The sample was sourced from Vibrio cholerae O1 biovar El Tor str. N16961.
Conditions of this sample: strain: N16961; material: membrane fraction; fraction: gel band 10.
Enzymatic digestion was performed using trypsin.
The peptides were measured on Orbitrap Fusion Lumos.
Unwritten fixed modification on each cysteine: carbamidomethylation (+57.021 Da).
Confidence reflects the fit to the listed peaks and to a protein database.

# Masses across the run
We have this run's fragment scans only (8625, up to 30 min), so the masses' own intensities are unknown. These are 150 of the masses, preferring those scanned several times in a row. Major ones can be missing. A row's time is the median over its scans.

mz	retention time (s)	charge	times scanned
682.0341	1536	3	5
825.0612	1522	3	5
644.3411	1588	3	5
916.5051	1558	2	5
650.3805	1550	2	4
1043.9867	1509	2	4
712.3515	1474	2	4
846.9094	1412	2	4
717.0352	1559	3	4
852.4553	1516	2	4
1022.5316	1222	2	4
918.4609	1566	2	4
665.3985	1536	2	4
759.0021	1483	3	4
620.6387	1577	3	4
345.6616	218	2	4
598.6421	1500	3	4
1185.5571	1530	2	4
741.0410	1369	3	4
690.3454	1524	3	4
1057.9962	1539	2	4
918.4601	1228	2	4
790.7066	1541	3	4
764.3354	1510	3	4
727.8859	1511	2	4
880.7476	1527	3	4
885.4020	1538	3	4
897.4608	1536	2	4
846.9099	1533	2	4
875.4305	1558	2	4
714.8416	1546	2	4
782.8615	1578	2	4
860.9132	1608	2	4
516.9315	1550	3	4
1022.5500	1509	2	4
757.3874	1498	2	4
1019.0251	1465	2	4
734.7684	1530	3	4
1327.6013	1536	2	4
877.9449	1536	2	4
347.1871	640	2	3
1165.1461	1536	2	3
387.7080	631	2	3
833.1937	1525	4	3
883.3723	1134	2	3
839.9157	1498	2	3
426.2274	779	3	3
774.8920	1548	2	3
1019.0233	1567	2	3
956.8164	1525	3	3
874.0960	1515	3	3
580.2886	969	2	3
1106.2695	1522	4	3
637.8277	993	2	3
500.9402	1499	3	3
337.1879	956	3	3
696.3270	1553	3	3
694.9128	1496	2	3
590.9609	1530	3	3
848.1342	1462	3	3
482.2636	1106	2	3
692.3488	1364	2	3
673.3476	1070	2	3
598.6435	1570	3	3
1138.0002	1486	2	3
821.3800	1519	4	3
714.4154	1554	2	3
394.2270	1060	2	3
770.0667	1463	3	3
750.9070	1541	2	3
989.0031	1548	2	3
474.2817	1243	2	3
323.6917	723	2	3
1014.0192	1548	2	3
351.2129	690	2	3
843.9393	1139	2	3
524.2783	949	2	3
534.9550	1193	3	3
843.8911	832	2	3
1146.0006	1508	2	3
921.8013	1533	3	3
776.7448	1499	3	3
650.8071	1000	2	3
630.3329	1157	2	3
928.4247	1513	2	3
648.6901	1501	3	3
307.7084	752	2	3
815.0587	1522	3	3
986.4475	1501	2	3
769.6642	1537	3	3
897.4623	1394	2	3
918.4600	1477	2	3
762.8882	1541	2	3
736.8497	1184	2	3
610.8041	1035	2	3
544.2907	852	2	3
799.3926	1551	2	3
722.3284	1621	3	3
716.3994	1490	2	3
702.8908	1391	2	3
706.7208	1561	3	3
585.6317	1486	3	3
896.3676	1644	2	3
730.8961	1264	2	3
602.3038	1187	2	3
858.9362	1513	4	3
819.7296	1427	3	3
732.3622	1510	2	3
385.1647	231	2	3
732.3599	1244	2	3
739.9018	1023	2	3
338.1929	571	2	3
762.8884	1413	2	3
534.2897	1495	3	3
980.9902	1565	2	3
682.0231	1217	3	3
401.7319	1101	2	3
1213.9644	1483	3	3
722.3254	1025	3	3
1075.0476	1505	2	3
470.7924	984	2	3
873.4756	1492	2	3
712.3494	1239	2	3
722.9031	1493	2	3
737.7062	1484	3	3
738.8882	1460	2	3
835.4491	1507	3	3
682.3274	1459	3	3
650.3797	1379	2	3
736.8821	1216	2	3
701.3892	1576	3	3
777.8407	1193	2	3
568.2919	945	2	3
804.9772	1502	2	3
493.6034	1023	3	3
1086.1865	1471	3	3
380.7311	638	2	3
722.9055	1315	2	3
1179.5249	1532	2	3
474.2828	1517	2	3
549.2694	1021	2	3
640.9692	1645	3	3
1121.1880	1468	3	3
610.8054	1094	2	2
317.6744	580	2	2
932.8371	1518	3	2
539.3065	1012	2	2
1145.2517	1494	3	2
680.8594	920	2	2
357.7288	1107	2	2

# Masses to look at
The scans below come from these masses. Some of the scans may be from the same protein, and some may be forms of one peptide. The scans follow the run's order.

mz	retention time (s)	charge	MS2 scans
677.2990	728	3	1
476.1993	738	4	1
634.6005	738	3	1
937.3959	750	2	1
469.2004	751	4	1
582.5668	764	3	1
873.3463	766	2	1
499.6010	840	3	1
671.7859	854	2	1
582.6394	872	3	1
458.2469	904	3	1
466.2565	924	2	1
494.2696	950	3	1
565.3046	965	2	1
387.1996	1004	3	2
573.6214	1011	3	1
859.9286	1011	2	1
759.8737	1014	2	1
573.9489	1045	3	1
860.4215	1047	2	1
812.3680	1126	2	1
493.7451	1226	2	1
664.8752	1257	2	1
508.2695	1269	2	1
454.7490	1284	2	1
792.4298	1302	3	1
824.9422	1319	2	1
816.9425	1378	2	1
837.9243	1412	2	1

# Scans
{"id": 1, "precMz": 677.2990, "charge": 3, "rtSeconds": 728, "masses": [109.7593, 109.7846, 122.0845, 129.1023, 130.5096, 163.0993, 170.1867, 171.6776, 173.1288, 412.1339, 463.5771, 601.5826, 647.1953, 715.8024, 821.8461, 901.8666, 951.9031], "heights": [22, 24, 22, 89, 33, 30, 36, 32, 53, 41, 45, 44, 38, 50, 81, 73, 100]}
Peak identities:
y12++: 715.8024
y14++ +PD: 821.8461
y15++ +C: 901.8666
ID: KVCPDCSGHDEVDEARR
P(correct): 60%
Close rivals: anything else - 40%

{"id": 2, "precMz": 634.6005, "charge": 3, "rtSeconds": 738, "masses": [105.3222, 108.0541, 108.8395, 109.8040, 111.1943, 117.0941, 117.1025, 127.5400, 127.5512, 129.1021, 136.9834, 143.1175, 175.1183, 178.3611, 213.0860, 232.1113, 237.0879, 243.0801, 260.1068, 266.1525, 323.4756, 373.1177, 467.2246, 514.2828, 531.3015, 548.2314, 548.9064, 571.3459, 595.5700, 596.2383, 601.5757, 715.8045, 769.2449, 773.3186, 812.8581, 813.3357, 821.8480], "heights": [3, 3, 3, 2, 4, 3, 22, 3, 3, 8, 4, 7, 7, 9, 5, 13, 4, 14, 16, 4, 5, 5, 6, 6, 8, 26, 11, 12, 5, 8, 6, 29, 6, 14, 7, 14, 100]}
Peak identities:
y1 +R: 175.1183
y4 +EAR: 531.3015
y4++: 266.1525
y12++: 715.8045
y13++ +D: 773.3186
y14++ +P: 821.8480
y14+++: 548.2314
y15+++ +C: 601.5757
b2 +VC: 260.1068
y14-NH3++: 813.3357
a2: 232.1113
int(PD): 213.0860
int(CPD): 373.1177
ID: VCPDCSGHDEVDEARR
P(correct): 90%

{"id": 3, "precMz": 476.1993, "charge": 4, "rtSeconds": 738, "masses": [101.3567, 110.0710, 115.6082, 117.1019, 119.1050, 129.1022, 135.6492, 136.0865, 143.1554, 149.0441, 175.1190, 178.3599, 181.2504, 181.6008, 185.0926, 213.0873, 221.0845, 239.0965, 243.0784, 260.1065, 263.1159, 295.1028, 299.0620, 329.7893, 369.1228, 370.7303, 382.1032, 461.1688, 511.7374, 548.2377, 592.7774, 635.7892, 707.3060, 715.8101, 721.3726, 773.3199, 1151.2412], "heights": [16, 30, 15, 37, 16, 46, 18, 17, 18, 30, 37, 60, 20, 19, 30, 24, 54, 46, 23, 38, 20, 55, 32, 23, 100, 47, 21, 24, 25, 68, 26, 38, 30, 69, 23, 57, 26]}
Same neutral mass as scan 2, at another charge and at about the same time. Shared peaks include scan 2's b2, y1, y12++, y13++ and y14+++.
Peak identities:
y1 +R: 175.1190
y11++: 635.7892
y12++ +C: 715.8101
y13++ +D: 773.3199
y14+++ +P: 548.2377
b2 +VC: 260.1065
y12-NH3++: 707.3060
imm. H: 110.0710
ID: VCPDCSGHDEVDEARR
P(correct): 90%

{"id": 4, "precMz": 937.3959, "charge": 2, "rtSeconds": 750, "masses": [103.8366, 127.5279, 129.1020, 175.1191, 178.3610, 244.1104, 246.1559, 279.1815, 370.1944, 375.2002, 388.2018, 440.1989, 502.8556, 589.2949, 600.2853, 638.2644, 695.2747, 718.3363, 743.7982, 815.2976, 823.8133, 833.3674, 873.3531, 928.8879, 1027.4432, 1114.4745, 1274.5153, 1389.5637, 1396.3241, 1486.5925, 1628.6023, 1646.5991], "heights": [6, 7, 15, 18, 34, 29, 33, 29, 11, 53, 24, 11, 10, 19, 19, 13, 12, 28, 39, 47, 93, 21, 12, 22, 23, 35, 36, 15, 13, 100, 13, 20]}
Peak identities:
y1 +R: 175.1191
y2 +A: 246.1559
y3 +E: 375.2002
y5 +VD: 589.2949
y6 +E: 718.3363
y7 +D: 833.3674
y9 +GH: 1027.4432
y10 +S: 1114.4745
y11 +C: 1274.5153
y12++ +D: 695.2747
y13 +P: 1486.5925
y13++: 743.7982
y14 +C: 1646.5991
y14++: 823.8133
y15++ +V: 873.3531
b3 +KVC: 388.2018
b5 +PD: 600.2853
y14-NH3++: 815.2976
b3-H2O: 370.1944
precursor-NH3++: 928.8879
ID: KVCPDCSGHDEVDEAR
P(correct): 99%

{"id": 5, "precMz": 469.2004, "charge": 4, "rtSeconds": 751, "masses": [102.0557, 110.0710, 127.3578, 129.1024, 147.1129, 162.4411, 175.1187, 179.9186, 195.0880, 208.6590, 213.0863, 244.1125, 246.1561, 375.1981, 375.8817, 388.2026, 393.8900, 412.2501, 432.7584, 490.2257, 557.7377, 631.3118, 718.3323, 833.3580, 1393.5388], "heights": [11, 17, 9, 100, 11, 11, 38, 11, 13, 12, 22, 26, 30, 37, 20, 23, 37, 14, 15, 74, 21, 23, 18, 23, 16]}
The same neutral mass as scan 4, at another charge and at about the same time. Recurring here: scan 4's b3, y1, y2, y3, y6 and y7.
Peak identities:
y1 +R: 175.1187
y2 +A: 246.1561
y3 +E: 375.1981
y4 +D: 490.2257
y6 +EV: 718.3323
y7 +D: 833.3580
y10++ +SGH: 557.7377
b3 +KVC: 388.2026
int(GH): 195.0880
int(PD): 213.0863
imm. E: 102.0557
imm. H: 110.0710
ID: KVCPDCSGHDEVDEAR
P(correct): 99%

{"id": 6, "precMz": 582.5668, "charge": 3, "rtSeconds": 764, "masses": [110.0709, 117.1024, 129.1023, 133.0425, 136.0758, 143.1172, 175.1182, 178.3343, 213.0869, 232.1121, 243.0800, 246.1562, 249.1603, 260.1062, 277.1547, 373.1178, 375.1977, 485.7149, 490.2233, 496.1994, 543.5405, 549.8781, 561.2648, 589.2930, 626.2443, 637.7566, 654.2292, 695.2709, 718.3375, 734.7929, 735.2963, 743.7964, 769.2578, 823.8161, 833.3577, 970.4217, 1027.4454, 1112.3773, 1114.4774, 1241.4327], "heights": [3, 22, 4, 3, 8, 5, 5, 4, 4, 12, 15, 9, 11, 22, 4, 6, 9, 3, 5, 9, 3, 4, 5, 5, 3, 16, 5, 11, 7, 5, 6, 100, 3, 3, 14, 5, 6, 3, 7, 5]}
Against scan 5, the neutral mass is about 128.09 Da lighter. Shared peaks include that scan's y1, y2, y3, y4, y6 and y7. Moved by the same mass: that scan's b3 to 260.1062 (b2 here).
Peak identities:
y1 +R: 175.1182
y2 +A: 246.1562
y3 +E: 375.1977
y4 +D: 490.2233
y5 +V: 589.2930
y6 +E: 718.3375
y7 +D: 833.3577
y8 +H: 970.4217
y8++: 485.7149
y9 +G: 1027.4454
y10 +S: 1114.4774
y11++ +C: 637.7566
y12++ +D: 695.2709
y13++ +P: 743.7964
y13+++: 496.1994
y14++ +C: 823.8161
b2 +VC: 260.1062
y13-H2O++: 734.7929
a2: 232.1121
int(PD): 213.0869
int(CPD): 373.1178
int(PDCSGH): 654.2292
imm. H: 110.0709
imm. C(cam): 133.0425
y13-H2O++ isotope: 735.2963
ID: VCPDCSGHDEVDEAR
P(correct): 99%

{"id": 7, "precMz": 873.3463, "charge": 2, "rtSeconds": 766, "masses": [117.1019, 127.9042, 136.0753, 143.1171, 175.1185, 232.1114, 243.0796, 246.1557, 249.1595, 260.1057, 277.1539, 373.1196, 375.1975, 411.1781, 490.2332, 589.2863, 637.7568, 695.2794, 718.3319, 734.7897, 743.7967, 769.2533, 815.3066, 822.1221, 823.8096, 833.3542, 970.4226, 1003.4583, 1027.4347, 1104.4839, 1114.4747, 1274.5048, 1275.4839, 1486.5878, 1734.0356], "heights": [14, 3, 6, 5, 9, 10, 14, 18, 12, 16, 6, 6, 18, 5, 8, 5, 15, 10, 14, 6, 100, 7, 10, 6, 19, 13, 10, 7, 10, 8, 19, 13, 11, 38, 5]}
The same neutral mass as scan 6, in a different charge state and at about the same time. Shared peaks include scan 6's y6, y7, y8, y9, y10, y11++, y13++ and y14++.
Peak identities:
y1 +R: 175.1185
y2 +A: 246.1557
y3 +E: 375.1975
y5 +VD: 589.2863
y6 +E: 718.3319
y7 +D: 833.3542
y8 +H: 970.4226
y9 +G: 1027.4347
y10 +S: 1114.4747
y11 +C: 1274.5048
y11++: 637.7568
y13 +PD: 1486.5878
y13++: 743.7967
y14++ +C: 823.8096
b2 +VC: 260.1057
y13-H2O++: 734.7897
y14-NH3++: 815.3066
a2: 232.1114
int(CPD): 373.1196
ID: VCPDCSGHDEVDEAR
P(correct): 99%

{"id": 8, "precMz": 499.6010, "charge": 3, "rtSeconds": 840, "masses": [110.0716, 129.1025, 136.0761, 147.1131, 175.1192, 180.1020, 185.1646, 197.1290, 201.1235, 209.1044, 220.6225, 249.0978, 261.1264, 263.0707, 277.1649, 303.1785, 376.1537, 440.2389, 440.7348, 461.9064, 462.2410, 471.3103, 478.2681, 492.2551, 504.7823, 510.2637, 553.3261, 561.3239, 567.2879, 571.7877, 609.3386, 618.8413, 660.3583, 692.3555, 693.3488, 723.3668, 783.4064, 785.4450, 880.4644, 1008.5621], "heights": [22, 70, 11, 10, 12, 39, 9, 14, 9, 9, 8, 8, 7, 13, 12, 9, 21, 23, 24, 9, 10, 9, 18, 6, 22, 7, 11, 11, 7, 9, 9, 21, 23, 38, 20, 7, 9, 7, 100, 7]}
Peak identities:
y1 +R: 175.1192
y2 +Q: 303.1785
y3 +H: 440.2389
y3++: 220.6225
y4 +L: 553.3261
y4++: 277.1649
y6 +TE: 783.4064
y7 +P: 880.4644
y7++: 440.7348
y8 +K: 1008.5621
y8++: 504.7823
y9++ +I: 561.3239
y10++ +D: 618.8413
y11++ +M[+15.9949]: 692.3555
y11+++: 461.9064
b2 +IM[+15.9949]: 261.1264
b3 +D: 376.1537
y11-CH4SO++: 660.3583
b2-CH4SO: 197.1290
precursor-CH4SO+++: 478.2681
int(M[+15.9949]D): 263.0707
imm. H: 110.0716
y11+++ isotope: 462.2410
ID: IM[+15.9949]DIKPTELHQR
P(correct): 99%

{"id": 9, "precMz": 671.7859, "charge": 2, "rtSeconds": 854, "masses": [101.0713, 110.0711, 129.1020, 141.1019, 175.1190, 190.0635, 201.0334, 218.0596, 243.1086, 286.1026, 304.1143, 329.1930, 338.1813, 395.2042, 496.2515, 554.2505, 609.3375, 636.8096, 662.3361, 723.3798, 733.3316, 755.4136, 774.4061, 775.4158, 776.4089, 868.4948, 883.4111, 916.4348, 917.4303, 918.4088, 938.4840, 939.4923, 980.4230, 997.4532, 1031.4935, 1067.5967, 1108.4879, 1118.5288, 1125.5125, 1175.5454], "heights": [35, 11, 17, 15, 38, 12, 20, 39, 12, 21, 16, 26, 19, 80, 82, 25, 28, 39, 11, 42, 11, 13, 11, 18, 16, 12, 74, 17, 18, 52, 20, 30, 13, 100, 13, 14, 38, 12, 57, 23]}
Peak identities:
y1 +R: 175.1190
y2 +Y: 338.1813
y3 +G: 395.2042
y4 +T: 496.2515
y5 +L: 609.3375
y6 +N: 723.3798
y7 +C: 883.4111
y8 +N: 997.4532
y9 +Q: 1125.5125
b2 +GC: 218.0596
y8-NH3: 980.4230
y9-NH3: 1108.4879
y9-H2O++: 554.2505
a2: 190.0635
int(QN): 243.1086
imm. Q: 101.0713
ID: GCQNCNLTGYR
P(correct): 99%

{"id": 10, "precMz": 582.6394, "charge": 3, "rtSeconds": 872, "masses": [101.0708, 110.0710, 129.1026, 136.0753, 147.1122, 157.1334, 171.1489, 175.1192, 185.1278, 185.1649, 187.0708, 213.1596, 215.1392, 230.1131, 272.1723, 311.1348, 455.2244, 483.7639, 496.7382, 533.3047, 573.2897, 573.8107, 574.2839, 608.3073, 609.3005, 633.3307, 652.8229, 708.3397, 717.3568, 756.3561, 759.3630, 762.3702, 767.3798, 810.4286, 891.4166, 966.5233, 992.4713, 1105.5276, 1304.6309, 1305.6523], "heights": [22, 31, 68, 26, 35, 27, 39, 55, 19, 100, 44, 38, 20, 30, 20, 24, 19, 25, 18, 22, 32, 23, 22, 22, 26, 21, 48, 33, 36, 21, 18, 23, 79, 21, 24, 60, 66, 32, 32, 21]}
Peak identities:
y1 +R: 175.1192
y5: 633.3307
y6 +E: 762.3702
y7 +E: 891.4166
y8 +T: 992.4713
y8++: 496.7382
y9 +L: 1105.5276
y11 +AQ: 1304.6309
y11++: 652.8229
y13++ +TQ: 767.3798
b2 +VL: 213.1596
y10-H2O++: 608.3073
y12-NH3++: 708.3397
b9-H2O: 966.5233
a2: 185.1649
int(LT): 215.1392
int(TQ): 230.1131
imm. Q: 101.0708
ID: VLTQAQLTEESNKER
P(correct): 99%

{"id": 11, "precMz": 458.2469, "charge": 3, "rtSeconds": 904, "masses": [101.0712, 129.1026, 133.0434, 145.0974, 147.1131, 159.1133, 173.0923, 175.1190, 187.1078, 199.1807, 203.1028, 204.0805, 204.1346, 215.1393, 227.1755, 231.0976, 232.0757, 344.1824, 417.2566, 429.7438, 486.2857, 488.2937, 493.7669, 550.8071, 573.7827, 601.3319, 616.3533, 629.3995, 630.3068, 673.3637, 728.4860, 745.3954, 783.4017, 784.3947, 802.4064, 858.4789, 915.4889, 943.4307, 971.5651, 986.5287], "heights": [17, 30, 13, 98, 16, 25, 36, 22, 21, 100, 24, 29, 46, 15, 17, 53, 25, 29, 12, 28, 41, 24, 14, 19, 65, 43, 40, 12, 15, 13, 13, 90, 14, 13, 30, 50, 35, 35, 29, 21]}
Peak identities:
y1 +K: 147.1131
y2 +G: 204.1346
y6: 673.3637
y7 +E: 802.4064
y8 +I: 915.4889
y9 +A: 986.5287
y9++: 493.7669
y10++ +C: 573.7827
b2 +LI: 227.1755
y1-H2O: 129.1026
y2-NH3: 187.1078
y7-H2O: 784.3947
a2: 199.1807
imm. C(cam): 133.0434
ID: LICAIERPTDGK
P(correct): 99%
Apparently also in the isolation window: TATELIEQANKR (3+), giving b2 173.0923, y1 175.1190, y3 417.2566, y4 488.2937, y5 616.3533, y6 745.3954, y7 858.4789, y8 971.5651

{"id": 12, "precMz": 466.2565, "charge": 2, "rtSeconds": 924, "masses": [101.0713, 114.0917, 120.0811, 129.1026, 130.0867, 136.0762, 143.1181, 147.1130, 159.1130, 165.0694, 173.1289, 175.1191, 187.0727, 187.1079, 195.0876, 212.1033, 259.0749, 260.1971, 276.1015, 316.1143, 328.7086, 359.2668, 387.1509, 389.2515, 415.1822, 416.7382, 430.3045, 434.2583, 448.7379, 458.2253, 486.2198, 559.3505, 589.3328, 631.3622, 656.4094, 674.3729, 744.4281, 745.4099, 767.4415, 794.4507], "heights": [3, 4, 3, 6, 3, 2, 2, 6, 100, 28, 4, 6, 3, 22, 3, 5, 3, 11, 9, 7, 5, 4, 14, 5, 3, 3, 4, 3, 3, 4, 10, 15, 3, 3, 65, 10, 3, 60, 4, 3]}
Peak identities:
y1 +K: 147.1130
y2 +L: 260.1971
y3 +V: 359.2668
y4 +A: 430.3045
y5 +E: 559.3505
y6 +D: 674.3729
y7 +A: 745.4099
b2 +SV: 187.1079
y1-H2O: 129.1026
y1-NH3: 130.0867
a2: 159.1130
int(AD): 187.0727
int(ADE): 316.1143
int(ADEA): 387.1509
int(VADE): 415.1822
ID: SVADEAVLK
P(correct): 99%

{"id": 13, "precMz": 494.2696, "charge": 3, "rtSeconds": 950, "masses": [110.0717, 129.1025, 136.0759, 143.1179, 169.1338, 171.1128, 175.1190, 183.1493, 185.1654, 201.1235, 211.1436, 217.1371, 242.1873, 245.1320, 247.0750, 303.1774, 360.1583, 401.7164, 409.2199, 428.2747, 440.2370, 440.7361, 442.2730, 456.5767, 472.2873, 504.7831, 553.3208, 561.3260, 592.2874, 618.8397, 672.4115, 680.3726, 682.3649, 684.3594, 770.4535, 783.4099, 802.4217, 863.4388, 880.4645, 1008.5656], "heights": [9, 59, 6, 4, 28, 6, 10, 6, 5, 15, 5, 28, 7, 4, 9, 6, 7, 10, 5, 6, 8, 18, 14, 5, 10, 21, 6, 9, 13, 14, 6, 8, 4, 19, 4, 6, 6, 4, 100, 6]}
Against scan 8, this peptide measures about 15.99 Da lighter. The peaks in common include scan 8's y4, y6, y7, y7++, y8, y8++, y9++ and y10++. Moved by the same mass, divided by the ion's charge: scan 8's b2 to 245.1320, b3 to 360.1583, y11++ to 684.3594, y11+++ to 456.5767.
Peak identities:
y1 +R: 175.1190
y2 +Q: 303.1774
y3 +H: 440.2370
y4 +L: 553.3208
y5 +E: 682.3649
y6 +T: 783.4099
y7 +P: 880.4645
y7++: 440.7361
y8 +K: 1008.5656
y8++: 504.7831
y9++ +I: 561.3260
y10++ +D: 618.8397
y11++ +M: 684.3594
y11+++: 456.5767
b2 +IM: 245.1320
b3 +D: 360.1583
y7-NH3: 863.4388
a2: 217.1371
int(IK): 242.1873
int(MD): 247.0750
imm. H: 110.0717
ID: IMDIKPTELHQR
P(correct): 99%

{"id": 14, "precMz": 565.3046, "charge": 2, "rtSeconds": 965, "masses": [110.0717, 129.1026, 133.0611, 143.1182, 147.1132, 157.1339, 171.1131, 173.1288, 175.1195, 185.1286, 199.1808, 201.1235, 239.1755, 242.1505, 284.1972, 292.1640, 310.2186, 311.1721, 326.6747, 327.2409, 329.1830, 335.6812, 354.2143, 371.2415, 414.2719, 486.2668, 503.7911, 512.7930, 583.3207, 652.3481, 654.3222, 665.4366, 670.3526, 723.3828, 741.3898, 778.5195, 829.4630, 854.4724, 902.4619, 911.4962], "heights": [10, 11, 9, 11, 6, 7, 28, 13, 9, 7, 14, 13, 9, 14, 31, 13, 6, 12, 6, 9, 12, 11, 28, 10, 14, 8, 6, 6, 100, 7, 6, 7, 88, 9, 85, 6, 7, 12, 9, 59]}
Peak identities: none made
ID: not identified

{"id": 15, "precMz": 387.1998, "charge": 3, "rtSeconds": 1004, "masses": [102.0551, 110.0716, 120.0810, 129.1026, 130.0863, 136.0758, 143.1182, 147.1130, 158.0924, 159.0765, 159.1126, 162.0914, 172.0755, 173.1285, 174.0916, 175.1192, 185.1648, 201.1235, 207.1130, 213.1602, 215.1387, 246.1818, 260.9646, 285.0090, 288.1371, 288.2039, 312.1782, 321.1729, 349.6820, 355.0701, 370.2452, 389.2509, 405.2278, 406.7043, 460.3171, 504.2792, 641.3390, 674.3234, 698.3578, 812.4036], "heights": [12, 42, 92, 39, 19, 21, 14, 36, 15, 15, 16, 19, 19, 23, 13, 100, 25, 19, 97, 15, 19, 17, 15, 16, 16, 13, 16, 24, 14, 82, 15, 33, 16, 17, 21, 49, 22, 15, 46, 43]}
Peak identities:
y1 +R: 175.1192
y3 +IT: 389.2509
y4 +D: 504.2792
y5 +H: 641.3390
y5++: 321.1729
y6 +G: 698.3578
y6++: 349.6820
y7 +N: 812.4036
y7++: 406.7043
b2 +IS: 201.1235
y1-NH3: 158.0924
a2: 173.1285
int(IT): 215.1387
imm. H: 110.0716
imm. F: 120.0810
ID: ISFNGHDITR
P(correct): 99%

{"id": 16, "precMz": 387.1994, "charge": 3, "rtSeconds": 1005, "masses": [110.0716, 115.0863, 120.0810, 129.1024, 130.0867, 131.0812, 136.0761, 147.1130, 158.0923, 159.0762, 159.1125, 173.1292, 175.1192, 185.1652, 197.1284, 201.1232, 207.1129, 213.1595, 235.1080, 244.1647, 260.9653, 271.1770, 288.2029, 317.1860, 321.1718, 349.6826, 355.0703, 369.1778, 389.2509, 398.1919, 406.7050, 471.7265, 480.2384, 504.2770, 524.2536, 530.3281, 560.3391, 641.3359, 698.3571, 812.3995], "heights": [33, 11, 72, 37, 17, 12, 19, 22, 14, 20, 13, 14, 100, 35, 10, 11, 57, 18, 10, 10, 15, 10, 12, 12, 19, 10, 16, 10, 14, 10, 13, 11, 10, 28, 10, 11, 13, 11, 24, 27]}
The same precursor as scan 15 and at about the same time. The peaks in common include scan 15's y3, y4, y5, y5++, y6, y6++, y7 and y7++.
Peak identities:
y1 +R: 175.1192
y3 +IT: 389.2509
y4 +D: 504.2770
y5 +H: 641.3359
y5++: 321.1718
y6 +G: 698.3571
y6++: 349.6826
y7 +N: 812.3995
y7++: 406.7050
y8++ +F: 480.2384
b2 +IS: 201.1232
y1-NH3: 158.0923
y7-NH3++: 398.1919
y8-NH3++: 471.7265
a2: 173.1292
int(SF-CO): 207.1129
int(SF): 235.1080
imm. H: 110.0716
imm. F: 120.0810
ID: ISFNGHDITR
P(correct): 95%

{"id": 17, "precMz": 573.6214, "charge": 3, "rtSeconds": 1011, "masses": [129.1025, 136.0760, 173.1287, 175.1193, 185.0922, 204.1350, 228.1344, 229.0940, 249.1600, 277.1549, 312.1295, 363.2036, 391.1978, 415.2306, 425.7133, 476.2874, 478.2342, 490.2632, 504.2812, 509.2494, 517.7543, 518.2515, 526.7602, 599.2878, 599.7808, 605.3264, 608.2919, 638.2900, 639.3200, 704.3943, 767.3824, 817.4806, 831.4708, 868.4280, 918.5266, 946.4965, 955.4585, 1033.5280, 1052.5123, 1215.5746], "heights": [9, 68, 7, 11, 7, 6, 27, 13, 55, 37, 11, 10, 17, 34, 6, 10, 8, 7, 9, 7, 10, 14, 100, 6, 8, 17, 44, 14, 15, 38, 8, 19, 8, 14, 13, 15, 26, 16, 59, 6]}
Peak identities:
y2 +GK: 204.1350
y4 +PN: 415.2306
y6 +SH: 639.3200
y7 +Q: 767.3824
y8 +T: 868.4280
y9 +S: 955.4585
y9++: 478.2342
y10 +P: 1052.5123
y10++: 526.7602
y11 +Y: 1215.5746
y11++: 608.2919
b3 +GGI: 228.1344
b4 +Y: 391.1978
b5 +L: 504.2812
y1-H2O: 129.1025
y8-H2O++: 425.7133
y10-H2O++: 517.7543
y10-NH3++: 518.2515
y11-H2O++: 599.2878
y11-NH3++: 599.7808
a4: 363.2036
a5: 476.2874
int(PS): 185.0922
int(IY-CO): 249.1600
int(IY): 277.1549
int(PSTQSH): 638.2900
imm. Y: 136.0760
ID: GGIYLYPSTQSHPNGK
P(correct): 99%

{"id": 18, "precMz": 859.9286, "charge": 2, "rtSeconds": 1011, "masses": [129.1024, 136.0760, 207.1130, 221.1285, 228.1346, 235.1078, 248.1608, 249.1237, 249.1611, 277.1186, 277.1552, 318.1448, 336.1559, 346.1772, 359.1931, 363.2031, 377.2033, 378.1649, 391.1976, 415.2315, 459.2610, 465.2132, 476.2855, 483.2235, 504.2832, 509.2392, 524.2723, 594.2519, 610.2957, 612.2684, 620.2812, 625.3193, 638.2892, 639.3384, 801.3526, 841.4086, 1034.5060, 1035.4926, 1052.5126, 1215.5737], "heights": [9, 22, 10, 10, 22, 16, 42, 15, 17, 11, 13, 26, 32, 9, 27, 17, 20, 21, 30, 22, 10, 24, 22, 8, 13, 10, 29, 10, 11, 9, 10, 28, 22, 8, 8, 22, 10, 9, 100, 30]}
Same neutral mass as scan 17, in a different charge state and at about the same time. Shared peaks include scan 17's b3, b4, b5, y4, y10 and y11.
Peak identities:
y4: 415.2315
y10: 1052.5126
y11 +Y: 1215.5737
b3 +GGI: 228.1346
b4 +Y: 391.1976
b5 +L: 504.2832
y1-H2O: 129.1024
y10-H2O: 1034.5060
y10-NH3: 1035.4926
a4: 363.2031
a5: 476.2855
int(PSTQSH): 638.2892
imm. Y: 136.0760
ID: GGIYLYPSTQSHPNGK
P(correct): 90%

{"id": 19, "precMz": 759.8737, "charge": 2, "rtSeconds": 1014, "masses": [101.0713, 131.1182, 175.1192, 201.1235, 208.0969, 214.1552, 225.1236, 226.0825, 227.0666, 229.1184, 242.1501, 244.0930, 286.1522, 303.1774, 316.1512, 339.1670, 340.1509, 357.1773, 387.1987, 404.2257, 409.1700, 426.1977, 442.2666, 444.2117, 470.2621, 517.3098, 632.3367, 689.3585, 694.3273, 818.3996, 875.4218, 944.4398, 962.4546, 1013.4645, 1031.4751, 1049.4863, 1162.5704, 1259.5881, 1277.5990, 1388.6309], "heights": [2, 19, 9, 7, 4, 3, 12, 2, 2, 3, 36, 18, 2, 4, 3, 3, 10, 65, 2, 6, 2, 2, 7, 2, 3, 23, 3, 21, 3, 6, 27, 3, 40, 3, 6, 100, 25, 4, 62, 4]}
Peak identities:
y1 +R: 175.1192
y2 +Q: 303.1774
y3 +T: 404.2257
y4 +L: 517.3098
y5 +D: 632.3367
y6 +G: 689.3585
y7 +E: 818.3996
y8 +G: 875.4218
y9 +S: 962.4546
y10 +S: 1049.4863
y11 +I: 1162.5704
y12 +D: 1277.5990
b2 +LQ: 242.1501
b3 +D: 357.1773
b4 +I: 470.2621
y2-NH3: 286.1522
y3-NH3: 387.1987
y9-H2O: 944.4398
y10-H2O: 1031.4751
y12-H2O: 1259.5881
y13-NH3: 1388.6309
y13-H2O++: 694.3273
b2-NH3: 225.1236
b3-H2O: 339.1670
b3-NH3: 340.1509
a2: 214.1552
a4: 442.2666
int(IS): 201.1235
int(DI): 229.1184
int(QD): 244.0930
int(DIS): 316.1512
int(QDIS): 444.2117
imm. Q: 101.0713
ID: LQDISSGEGDLTQR
P(correct): 99%

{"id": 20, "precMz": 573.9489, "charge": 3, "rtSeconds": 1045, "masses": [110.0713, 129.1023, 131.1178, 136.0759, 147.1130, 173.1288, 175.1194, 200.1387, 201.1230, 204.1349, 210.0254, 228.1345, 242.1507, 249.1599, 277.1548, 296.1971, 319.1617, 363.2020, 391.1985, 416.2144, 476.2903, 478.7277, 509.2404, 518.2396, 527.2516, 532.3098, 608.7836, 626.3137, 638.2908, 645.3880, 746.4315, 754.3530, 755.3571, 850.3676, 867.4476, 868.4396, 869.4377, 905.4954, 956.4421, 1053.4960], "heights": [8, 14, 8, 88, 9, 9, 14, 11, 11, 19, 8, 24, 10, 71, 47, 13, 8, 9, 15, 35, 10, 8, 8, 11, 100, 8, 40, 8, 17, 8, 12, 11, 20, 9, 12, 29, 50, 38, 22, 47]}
Compared with scan 18, the neutral mass is about 0.98 Da heavier. Shared peaks include that scan's b3 and b4. Shifted by that mass: scan 18's y4 to 416.2144, y10 to 1053.4960.
Peak identities:
y1 +K: 147.1130
y2 +G: 204.1349
y3 +N[+0.9840]: 319.1617
y4 +P: 416.2144
y9: 956.4421
y9++: 478.7277
y10 +P: 1053.4960
y10++: 527.2516
y11++ +Y: 608.7836
b3 +GGI: 228.1345
b4 +Y: 391.1985
y1-H2O: 129.1023
a3: 200.1387
a4: 363.2020
int(IY-CO): 249.1599
int(IY): 277.1548
int(PSTQSH): 638.2908
imm. H: 110.0713
imm. Y: 136.0759
ID: GGIYLYPSTQSHPN[+0.9840]GK
P(correct): 98%

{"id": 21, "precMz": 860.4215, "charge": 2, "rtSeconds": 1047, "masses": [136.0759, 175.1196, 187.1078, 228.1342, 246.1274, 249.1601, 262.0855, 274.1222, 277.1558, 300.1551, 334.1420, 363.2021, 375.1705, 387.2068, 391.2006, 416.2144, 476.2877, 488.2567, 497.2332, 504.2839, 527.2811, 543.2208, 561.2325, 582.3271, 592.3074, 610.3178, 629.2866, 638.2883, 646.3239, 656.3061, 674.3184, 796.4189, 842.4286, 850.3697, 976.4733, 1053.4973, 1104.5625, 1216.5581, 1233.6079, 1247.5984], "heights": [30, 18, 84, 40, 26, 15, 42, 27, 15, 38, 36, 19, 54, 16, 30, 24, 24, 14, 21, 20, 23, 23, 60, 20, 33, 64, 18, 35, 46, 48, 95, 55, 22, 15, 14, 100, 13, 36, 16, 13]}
Same neutral mass and time as scan 20, whose b3, b4, y4 and y10 are here too. So it is probably the same peptide, though this scan can't settle it alone.
Peak identities: none made
ID: no reliable match

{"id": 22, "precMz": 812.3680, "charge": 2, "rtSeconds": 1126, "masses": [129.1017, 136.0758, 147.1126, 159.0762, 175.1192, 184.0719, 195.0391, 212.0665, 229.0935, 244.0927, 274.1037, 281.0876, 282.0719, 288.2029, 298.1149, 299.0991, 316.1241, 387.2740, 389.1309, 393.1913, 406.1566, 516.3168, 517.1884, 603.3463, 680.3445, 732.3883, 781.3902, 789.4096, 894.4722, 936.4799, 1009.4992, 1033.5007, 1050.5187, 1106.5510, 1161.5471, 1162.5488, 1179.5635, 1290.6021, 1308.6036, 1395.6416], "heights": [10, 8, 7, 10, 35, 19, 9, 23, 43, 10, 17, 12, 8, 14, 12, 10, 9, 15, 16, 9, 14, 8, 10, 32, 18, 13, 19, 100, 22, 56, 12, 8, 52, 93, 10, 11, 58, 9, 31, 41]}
Peak identities:
y1 +R: 175.1192
y2 +L: 288.2029
y3 +V: 387.2740
y4 +E: 516.3168
y5 +S: 603.3463
y6 +E: 732.3883
y7 +G: 789.4096
y8 +F: 936.4799
y9 +N: 1050.5187
y10 +E: 1179.5635
y11 +E: 1308.6036
y12 +S: 1395.6416
b2 +NN: 229.0935
b3 +S: 316.1241
y9-NH3: 1033.5007
y10-H2O: 1161.5471
y10-NH3: 1162.5488
y11-H2O: 1290.6021
b2-NH3: 212.0665
b3-H2O: 298.1149
b3-NH3: 299.0991
int(EN): 244.0927
int(GES): 274.1037
ID: NNSEENFGESEVLR
P(correct): 99%

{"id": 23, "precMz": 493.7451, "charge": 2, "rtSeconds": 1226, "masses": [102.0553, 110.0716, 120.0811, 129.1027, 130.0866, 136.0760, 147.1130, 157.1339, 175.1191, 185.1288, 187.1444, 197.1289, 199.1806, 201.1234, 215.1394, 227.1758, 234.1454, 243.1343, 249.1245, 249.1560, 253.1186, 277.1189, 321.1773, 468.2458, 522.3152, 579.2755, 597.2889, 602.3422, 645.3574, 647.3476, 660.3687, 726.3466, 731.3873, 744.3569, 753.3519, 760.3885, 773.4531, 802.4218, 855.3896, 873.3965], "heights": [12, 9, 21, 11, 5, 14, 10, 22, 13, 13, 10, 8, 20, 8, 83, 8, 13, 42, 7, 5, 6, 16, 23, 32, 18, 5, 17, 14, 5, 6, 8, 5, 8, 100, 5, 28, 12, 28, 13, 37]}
Peak identities:
y1 +K: 147.1130
y2 +S: 234.1454
y3 +S: 321.1773
y4 +F: 468.2458
y5 +E: 597.2889
y6 +F: 744.3569
y7 +E: 873.3965
b2 +LE: 243.1343
b6: 753.3519
y1-H2O: 129.1027
y1-NH3: 130.0866
y5-H2O: 579.2755
y6-H2O: 726.3466
y7-H2O: 855.3896
a2: 215.1394
int(EF-CO): 249.1245
int(EF): 277.1189
imm. E: 102.0553
imm. F: 120.0811
ID: LEFEFSSK
P(correct): 99%

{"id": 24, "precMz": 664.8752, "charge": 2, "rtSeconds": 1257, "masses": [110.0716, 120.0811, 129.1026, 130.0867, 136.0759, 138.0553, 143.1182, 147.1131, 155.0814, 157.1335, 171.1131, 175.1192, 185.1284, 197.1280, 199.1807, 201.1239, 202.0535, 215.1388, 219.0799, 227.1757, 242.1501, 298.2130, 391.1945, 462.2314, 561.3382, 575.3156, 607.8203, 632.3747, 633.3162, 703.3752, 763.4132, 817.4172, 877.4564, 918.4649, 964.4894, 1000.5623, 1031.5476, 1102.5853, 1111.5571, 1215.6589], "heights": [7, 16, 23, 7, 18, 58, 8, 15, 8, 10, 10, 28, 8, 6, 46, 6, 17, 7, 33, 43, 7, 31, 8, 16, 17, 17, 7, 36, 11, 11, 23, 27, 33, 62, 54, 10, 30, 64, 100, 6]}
Peak identities:
y1 +R: 175.1192
y3 +TD: 391.1945
y4 +A: 462.2314
y5 +L: 575.3156
y6 +Q: 703.3752
y7 +N: 817.4172
y8 +T: 918.4649
y9 +L: 1031.5476
y10 +A: 1102.5853
b2 +LL: 227.1757
b3 +A: 298.2130
a2: 199.1807
int(LA-CO): 157.1335
int(LA): 185.1284
int(LT-H2O): 197.1280
int(LT): 215.1388
int(QL): 242.1501
ID: LLALTNQLATDR
P(correct): 90%

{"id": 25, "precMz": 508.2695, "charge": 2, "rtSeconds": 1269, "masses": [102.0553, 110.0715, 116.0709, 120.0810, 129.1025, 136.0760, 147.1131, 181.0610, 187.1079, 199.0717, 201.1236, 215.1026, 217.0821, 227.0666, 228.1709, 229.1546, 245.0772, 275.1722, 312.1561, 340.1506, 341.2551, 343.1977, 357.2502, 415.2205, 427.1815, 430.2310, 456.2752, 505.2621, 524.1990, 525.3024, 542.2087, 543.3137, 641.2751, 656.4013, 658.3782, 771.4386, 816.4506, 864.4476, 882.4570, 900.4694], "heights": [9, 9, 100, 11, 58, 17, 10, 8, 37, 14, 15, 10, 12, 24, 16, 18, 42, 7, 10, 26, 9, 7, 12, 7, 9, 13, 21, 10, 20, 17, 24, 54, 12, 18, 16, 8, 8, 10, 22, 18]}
Peak identities:
y1 +P: 116.0709
y2 +L: 229.1546
y3 +K: 357.2502
y6 +SDV: 658.3782
b2 +ED: 245.0772
b8: 900.4694
b2-H2O: 227.0666
b3-H2O: 340.1506
b4-H2O: 427.1815
b5-H2O: 542.2087
b6-H2O: 641.2751
b8-H2O: 882.4570
a1: 102.0553
a2: 217.0821
int(DV-CO): 187.1079
int(LS): 201.1236
int(DV): 215.1026
int(VK): 228.1709
int(VKL): 341.2551
int(DVK): 343.1977
int(LSDV): 415.2205
int(SDVK): 430.2310
ID: EDLSDVKLP
P(correct): 99%

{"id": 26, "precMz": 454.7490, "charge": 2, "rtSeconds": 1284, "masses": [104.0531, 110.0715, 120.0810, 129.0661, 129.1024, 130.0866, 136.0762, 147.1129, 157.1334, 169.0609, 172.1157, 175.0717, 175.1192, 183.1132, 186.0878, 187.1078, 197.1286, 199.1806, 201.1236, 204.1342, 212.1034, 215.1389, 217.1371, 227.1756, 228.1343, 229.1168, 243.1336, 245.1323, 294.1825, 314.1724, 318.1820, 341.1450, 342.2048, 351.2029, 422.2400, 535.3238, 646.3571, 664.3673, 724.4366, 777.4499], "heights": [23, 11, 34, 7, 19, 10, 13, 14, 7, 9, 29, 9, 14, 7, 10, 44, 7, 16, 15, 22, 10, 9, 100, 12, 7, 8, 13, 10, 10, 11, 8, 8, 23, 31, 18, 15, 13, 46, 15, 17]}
Peak identities:
y1 +K: 147.1129
y2 +G: 204.1342
y3 +F: 351.2029
y4 +A: 422.2400
y5 +L: 535.3238
y6 +E: 664.3673
y7 +I: 777.4499
b2 +MI: 245.1323
y1-H2O: 129.1024
y1-NH3: 130.0866
y2-NH3: 187.1078
y6-H2O: 646.3571
a2: 217.1371
int(IE-CO): 215.1389
int(IE): 243.1336
int(ELA): 314.1724
imm. M: 104.0531
imm. F: 120.0810
ID: MIELAFGK
P(correct): 99%

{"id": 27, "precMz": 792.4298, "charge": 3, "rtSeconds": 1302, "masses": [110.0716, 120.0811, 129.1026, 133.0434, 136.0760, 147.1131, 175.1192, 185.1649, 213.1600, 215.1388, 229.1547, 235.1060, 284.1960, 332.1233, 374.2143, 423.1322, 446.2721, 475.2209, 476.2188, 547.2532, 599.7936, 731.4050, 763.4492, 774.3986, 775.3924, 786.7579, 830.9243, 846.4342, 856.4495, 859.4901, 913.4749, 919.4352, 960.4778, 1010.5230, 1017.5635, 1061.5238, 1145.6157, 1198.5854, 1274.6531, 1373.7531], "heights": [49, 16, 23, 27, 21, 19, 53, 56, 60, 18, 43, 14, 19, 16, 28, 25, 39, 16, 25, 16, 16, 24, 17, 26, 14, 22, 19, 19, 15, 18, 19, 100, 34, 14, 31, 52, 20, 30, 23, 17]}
Peak identities:
y1 +R: 175.1192
y4 +SAL: 446.2721
y7 +AVD: 731.4050
y8 +D: 846.4342
y9 +N: 960.4778
y10 +T: 1061.5238
y11 +H: 1198.5854
y11++: 599.7936
y16++: 856.4495
b8: 763.4492
precursor-NH3+++: 786.7579
imm. H: 110.0716
ID: AALTGHLVLSTLHTNDAVDSALR
P(correct): 90%

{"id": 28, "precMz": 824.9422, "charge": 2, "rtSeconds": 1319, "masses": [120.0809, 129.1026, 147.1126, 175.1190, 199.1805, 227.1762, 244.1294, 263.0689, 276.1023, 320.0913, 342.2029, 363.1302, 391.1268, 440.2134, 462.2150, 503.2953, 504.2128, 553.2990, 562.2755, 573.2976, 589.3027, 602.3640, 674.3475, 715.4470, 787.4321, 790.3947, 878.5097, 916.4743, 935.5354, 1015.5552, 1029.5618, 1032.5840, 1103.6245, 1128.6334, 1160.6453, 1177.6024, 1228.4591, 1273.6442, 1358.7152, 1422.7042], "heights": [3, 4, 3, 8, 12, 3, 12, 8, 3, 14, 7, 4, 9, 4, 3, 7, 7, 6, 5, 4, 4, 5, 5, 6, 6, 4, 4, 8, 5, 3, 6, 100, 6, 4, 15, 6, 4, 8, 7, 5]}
Peak identities:
y1 +R: 175.1190
y5: 503.2953
y6 +V: 602.3640
y7 +L: 715.4470
y8 +Y: 878.5097
y9 +G: 935.5354
y10 +P: 1032.5840
y11 +A: 1103.6245
y12 +G: 1160.6453
y14 +DM[+15.9949]: 1422.7042
b2 +LI: 227.1762
b3 +D: 342.2029
y10-NH3: 1015.5552
y14-CH4SO: 1358.7152
b6-CH4SO: 553.2990
a2: 199.1805
int(DM[+15.9949]): 263.0689
int(M[+15.9949]GA): 276.1023
int(DM[+15.9949]G): 320.0913
int(DM[+15.9949]GA): 391.1268
ID: LIDM[+15.9949]GAPGYLVASAVR
P(correct): 99%
Apparently also in the isolation window: HSIM[+15.9949]ENQMDGSVVLEITAETPR (3+), giving y5 573.2976, y6 674.3475, y7 787.4321, y8 916.4743, y9 1029.5618, y10 1128.6334

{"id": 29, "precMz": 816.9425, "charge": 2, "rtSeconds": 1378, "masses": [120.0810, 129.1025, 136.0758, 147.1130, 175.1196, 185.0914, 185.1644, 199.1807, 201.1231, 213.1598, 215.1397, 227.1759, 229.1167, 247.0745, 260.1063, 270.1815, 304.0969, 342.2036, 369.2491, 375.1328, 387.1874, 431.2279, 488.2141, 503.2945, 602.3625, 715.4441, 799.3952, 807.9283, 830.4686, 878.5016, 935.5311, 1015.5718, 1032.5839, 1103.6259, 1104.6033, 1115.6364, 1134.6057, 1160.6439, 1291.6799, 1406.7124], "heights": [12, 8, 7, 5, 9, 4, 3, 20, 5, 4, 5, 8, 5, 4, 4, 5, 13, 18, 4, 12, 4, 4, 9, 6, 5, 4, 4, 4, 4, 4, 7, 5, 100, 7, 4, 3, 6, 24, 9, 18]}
Relative to scan 28, the neutral mass is about 16.00 Da lighter. Shared peaks include that scan's y1, y5, y6, y7, y9, y10, y11 and y12. Moved by the same mass: scan 28's y14 to 1406.7124.
Peak identities:
y1 +R: 175.1196
y5: 503.2945
y6 +V: 602.3625
y7 +L: 715.4441
y9 +GY: 935.5311
y10 +P: 1032.5839
y11 +A: 1103.6259
y12 +G: 1160.6439
y13 +M: 1291.6799
y14 +D: 1406.7124
b2 +LI: 227.1759
b3 +D: 342.2036
a2: 199.1807
int(LV-CO): 185.1644
int(ID-CO): 201.1231
int(LV): 213.1598
int(ID): 229.1167
int(DM): 247.0745
int(MGA): 260.1063
int(DMG): 304.0969
int(DMGA): 375.1328
int(PGYL): 431.2279
imm. Y: 136.0758
ID: LIDMGAPGYLVASAVR
P(correct): 99%

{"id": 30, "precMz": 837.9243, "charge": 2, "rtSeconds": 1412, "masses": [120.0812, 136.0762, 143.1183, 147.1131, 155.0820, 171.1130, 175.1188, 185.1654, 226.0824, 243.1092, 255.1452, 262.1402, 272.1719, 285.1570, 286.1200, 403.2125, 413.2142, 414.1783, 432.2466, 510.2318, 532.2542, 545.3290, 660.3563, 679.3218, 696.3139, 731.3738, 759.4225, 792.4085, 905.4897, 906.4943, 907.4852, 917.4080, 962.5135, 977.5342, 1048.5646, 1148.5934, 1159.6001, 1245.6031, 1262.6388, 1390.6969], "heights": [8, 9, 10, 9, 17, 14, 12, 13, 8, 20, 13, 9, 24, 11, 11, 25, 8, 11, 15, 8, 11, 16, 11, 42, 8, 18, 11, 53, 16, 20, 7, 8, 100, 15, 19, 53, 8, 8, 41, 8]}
Peak identities:
y1 +R: 175.1188
y2 +P: 272.1719
y3 +M: 403.2125
y4 +E: 532.2542
y5 +F: 679.3218
y6 +I: 792.4085
y7 +I: 905.4897
y8 +G: 962.5135
y9 +W: 1148.5934
y10 +N: 1262.6388
y11 +Q: 1390.6969
b2 +VA: 171.1130
b3 +N: 285.1570
b4 +Q: 413.2142
y2-NH3: 255.1452
y10-NH3: 1245.6031
b5-NH3: 510.2318
b6-NH3: 696.3139
a2: 143.1183
int(NQ): 243.1092
imm. F: 120.0812
ID: VANQNWGIIFEMPR
P(correct): 99%

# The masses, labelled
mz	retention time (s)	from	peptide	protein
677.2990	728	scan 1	KVCPDCSGHDEVDEARR (uncertain)	MSHA biogenesis protein MshE (Q9KUV7), if the peptide is right
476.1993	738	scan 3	VCPDCSGHDEVDEARR	MSHA biogenesis protein MshE (Q9KUV7)
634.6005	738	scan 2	VCPDCSGHDEVDEARR	MSHA biogenesis protein MshE (Q9KUV7)
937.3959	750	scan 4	KVCPDCSGHDEVDEAR	MSHA biogenesis protein MshE (Q9KUV7)
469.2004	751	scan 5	KVCPDCSGHDEVDEAR	MSHA biogenesis protein MshE (Q9KUV7)
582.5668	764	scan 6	VCPDCSGHDEVDEAR	MSHA biogenesis protein MshE (Q9KUV7)
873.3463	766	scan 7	VCPDCSGHDEVDEAR	MSHA biogenesis protein MshE (Q9KUV7)
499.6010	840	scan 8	IM[+15.9949]DIKPTELHQR	fbp
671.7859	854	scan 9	GCQNCNLTGYR	MSHA biogenesis protein MshE (Q9KUV7)
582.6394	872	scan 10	VLTQAQLTEESNKER	Methyl-accepting chemotaxis protein (Q9KQY8)
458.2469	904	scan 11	LICAIERPTDGK	ftsE
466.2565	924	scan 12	SVADEAVLK	PTS system, N-acetylglucosamine-specific IIABC component (Q9KTA8)
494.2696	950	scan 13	IMDIKPTELHQR	fbp
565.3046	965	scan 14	unknown	-
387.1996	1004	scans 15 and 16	ISFNGHDITR	ftsE
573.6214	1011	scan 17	GGIYLYPSTQSHPNGK	fbp
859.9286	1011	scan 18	GGIYLYPSTQSHPNGK	fbp
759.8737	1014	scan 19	LQDISSGEGDLTQR	Methyl-accepting chemotaxis protein (Q9KQY8)
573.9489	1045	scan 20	GGIYLYPSTQSHPN[+0.9840]GK	fbp
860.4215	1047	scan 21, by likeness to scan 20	GGIYLYPSTQSHPN[+0.9840]GK	fbp
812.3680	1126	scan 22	NNSEENFGESEVLR	Methyl-accepting chemotaxis protein (Q9KQY8)
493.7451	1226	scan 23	LEFEFSSK	ratA
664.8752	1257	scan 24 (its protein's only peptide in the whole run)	LLALTNQLATDR	Smp protein, putative (Q9KPM1) (rests on one peptide)
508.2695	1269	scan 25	EDLSDVKLP	PTS system, N-acetylglucosamine-specific IIABC component (Q9KTA8)
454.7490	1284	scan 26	MIELAFGK	ratA
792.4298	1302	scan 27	AALTGHLVLSTLHTNDAVDSALR	MSHA biogenesis protein MshE (Q9KUV7)
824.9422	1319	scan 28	LIDM[+15.9949]GAPGYLVASAVR	MSHA biogenesis protein MshE (Q9KUV7)
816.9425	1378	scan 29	LIDMGAPGYLVASAVR	MSHA biogenesis protein MshE (Q9KUV7)
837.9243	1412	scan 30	VANQNWGIIFEMPR	Methyl-accepting chemotaxis protein (Q9KQY8)

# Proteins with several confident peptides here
- Scans 2, 3, 4, 5, 6, 7, 9, 27, 28 and 29: 6 peptides of MSHA biogenesis protein MshE (VC_0405, Q9KUV7). These scans cover residues 406-444, 454-470 and 490-500 of its 575 residues. Scan 1 may belong here too.
- Scans 8, 13, 17, 18 and 20: 2 peptides of Fructose-1,6-bisphosphatase class 1 (fbp, Q9KP35). These scans cover residues 259-274 and 302-313 of its 336 residues.
- Scans 10, 19, 22 and 30: 4 peptides of Methyl-accepting chemotaxis protein (VC_1859, Q9KQY8). These scans cover residues 90-103, 170-184, 316-329 and 387-400 of its 706 residues.
- Scans 11, 15 and 16: 2 peptides of Cell division ATP-binding protein FtsE (ftsE, Q9KVJ5). These scans cover residues 56-77 of its 233 residues.
- Scans 12 and 25: 2 peptides of PTS system, N-acetylglucosamine-specific IIABC component (VC_0995, Q9KTA8). These scans cover residues 470-478 and 515-523 of its 523 residues.
- Scans 23 and 26: 2 peptides of Ribosome association toxin RatA (ratA, P0C6Q0). These scans cover residues 106-121 of its 144 residues.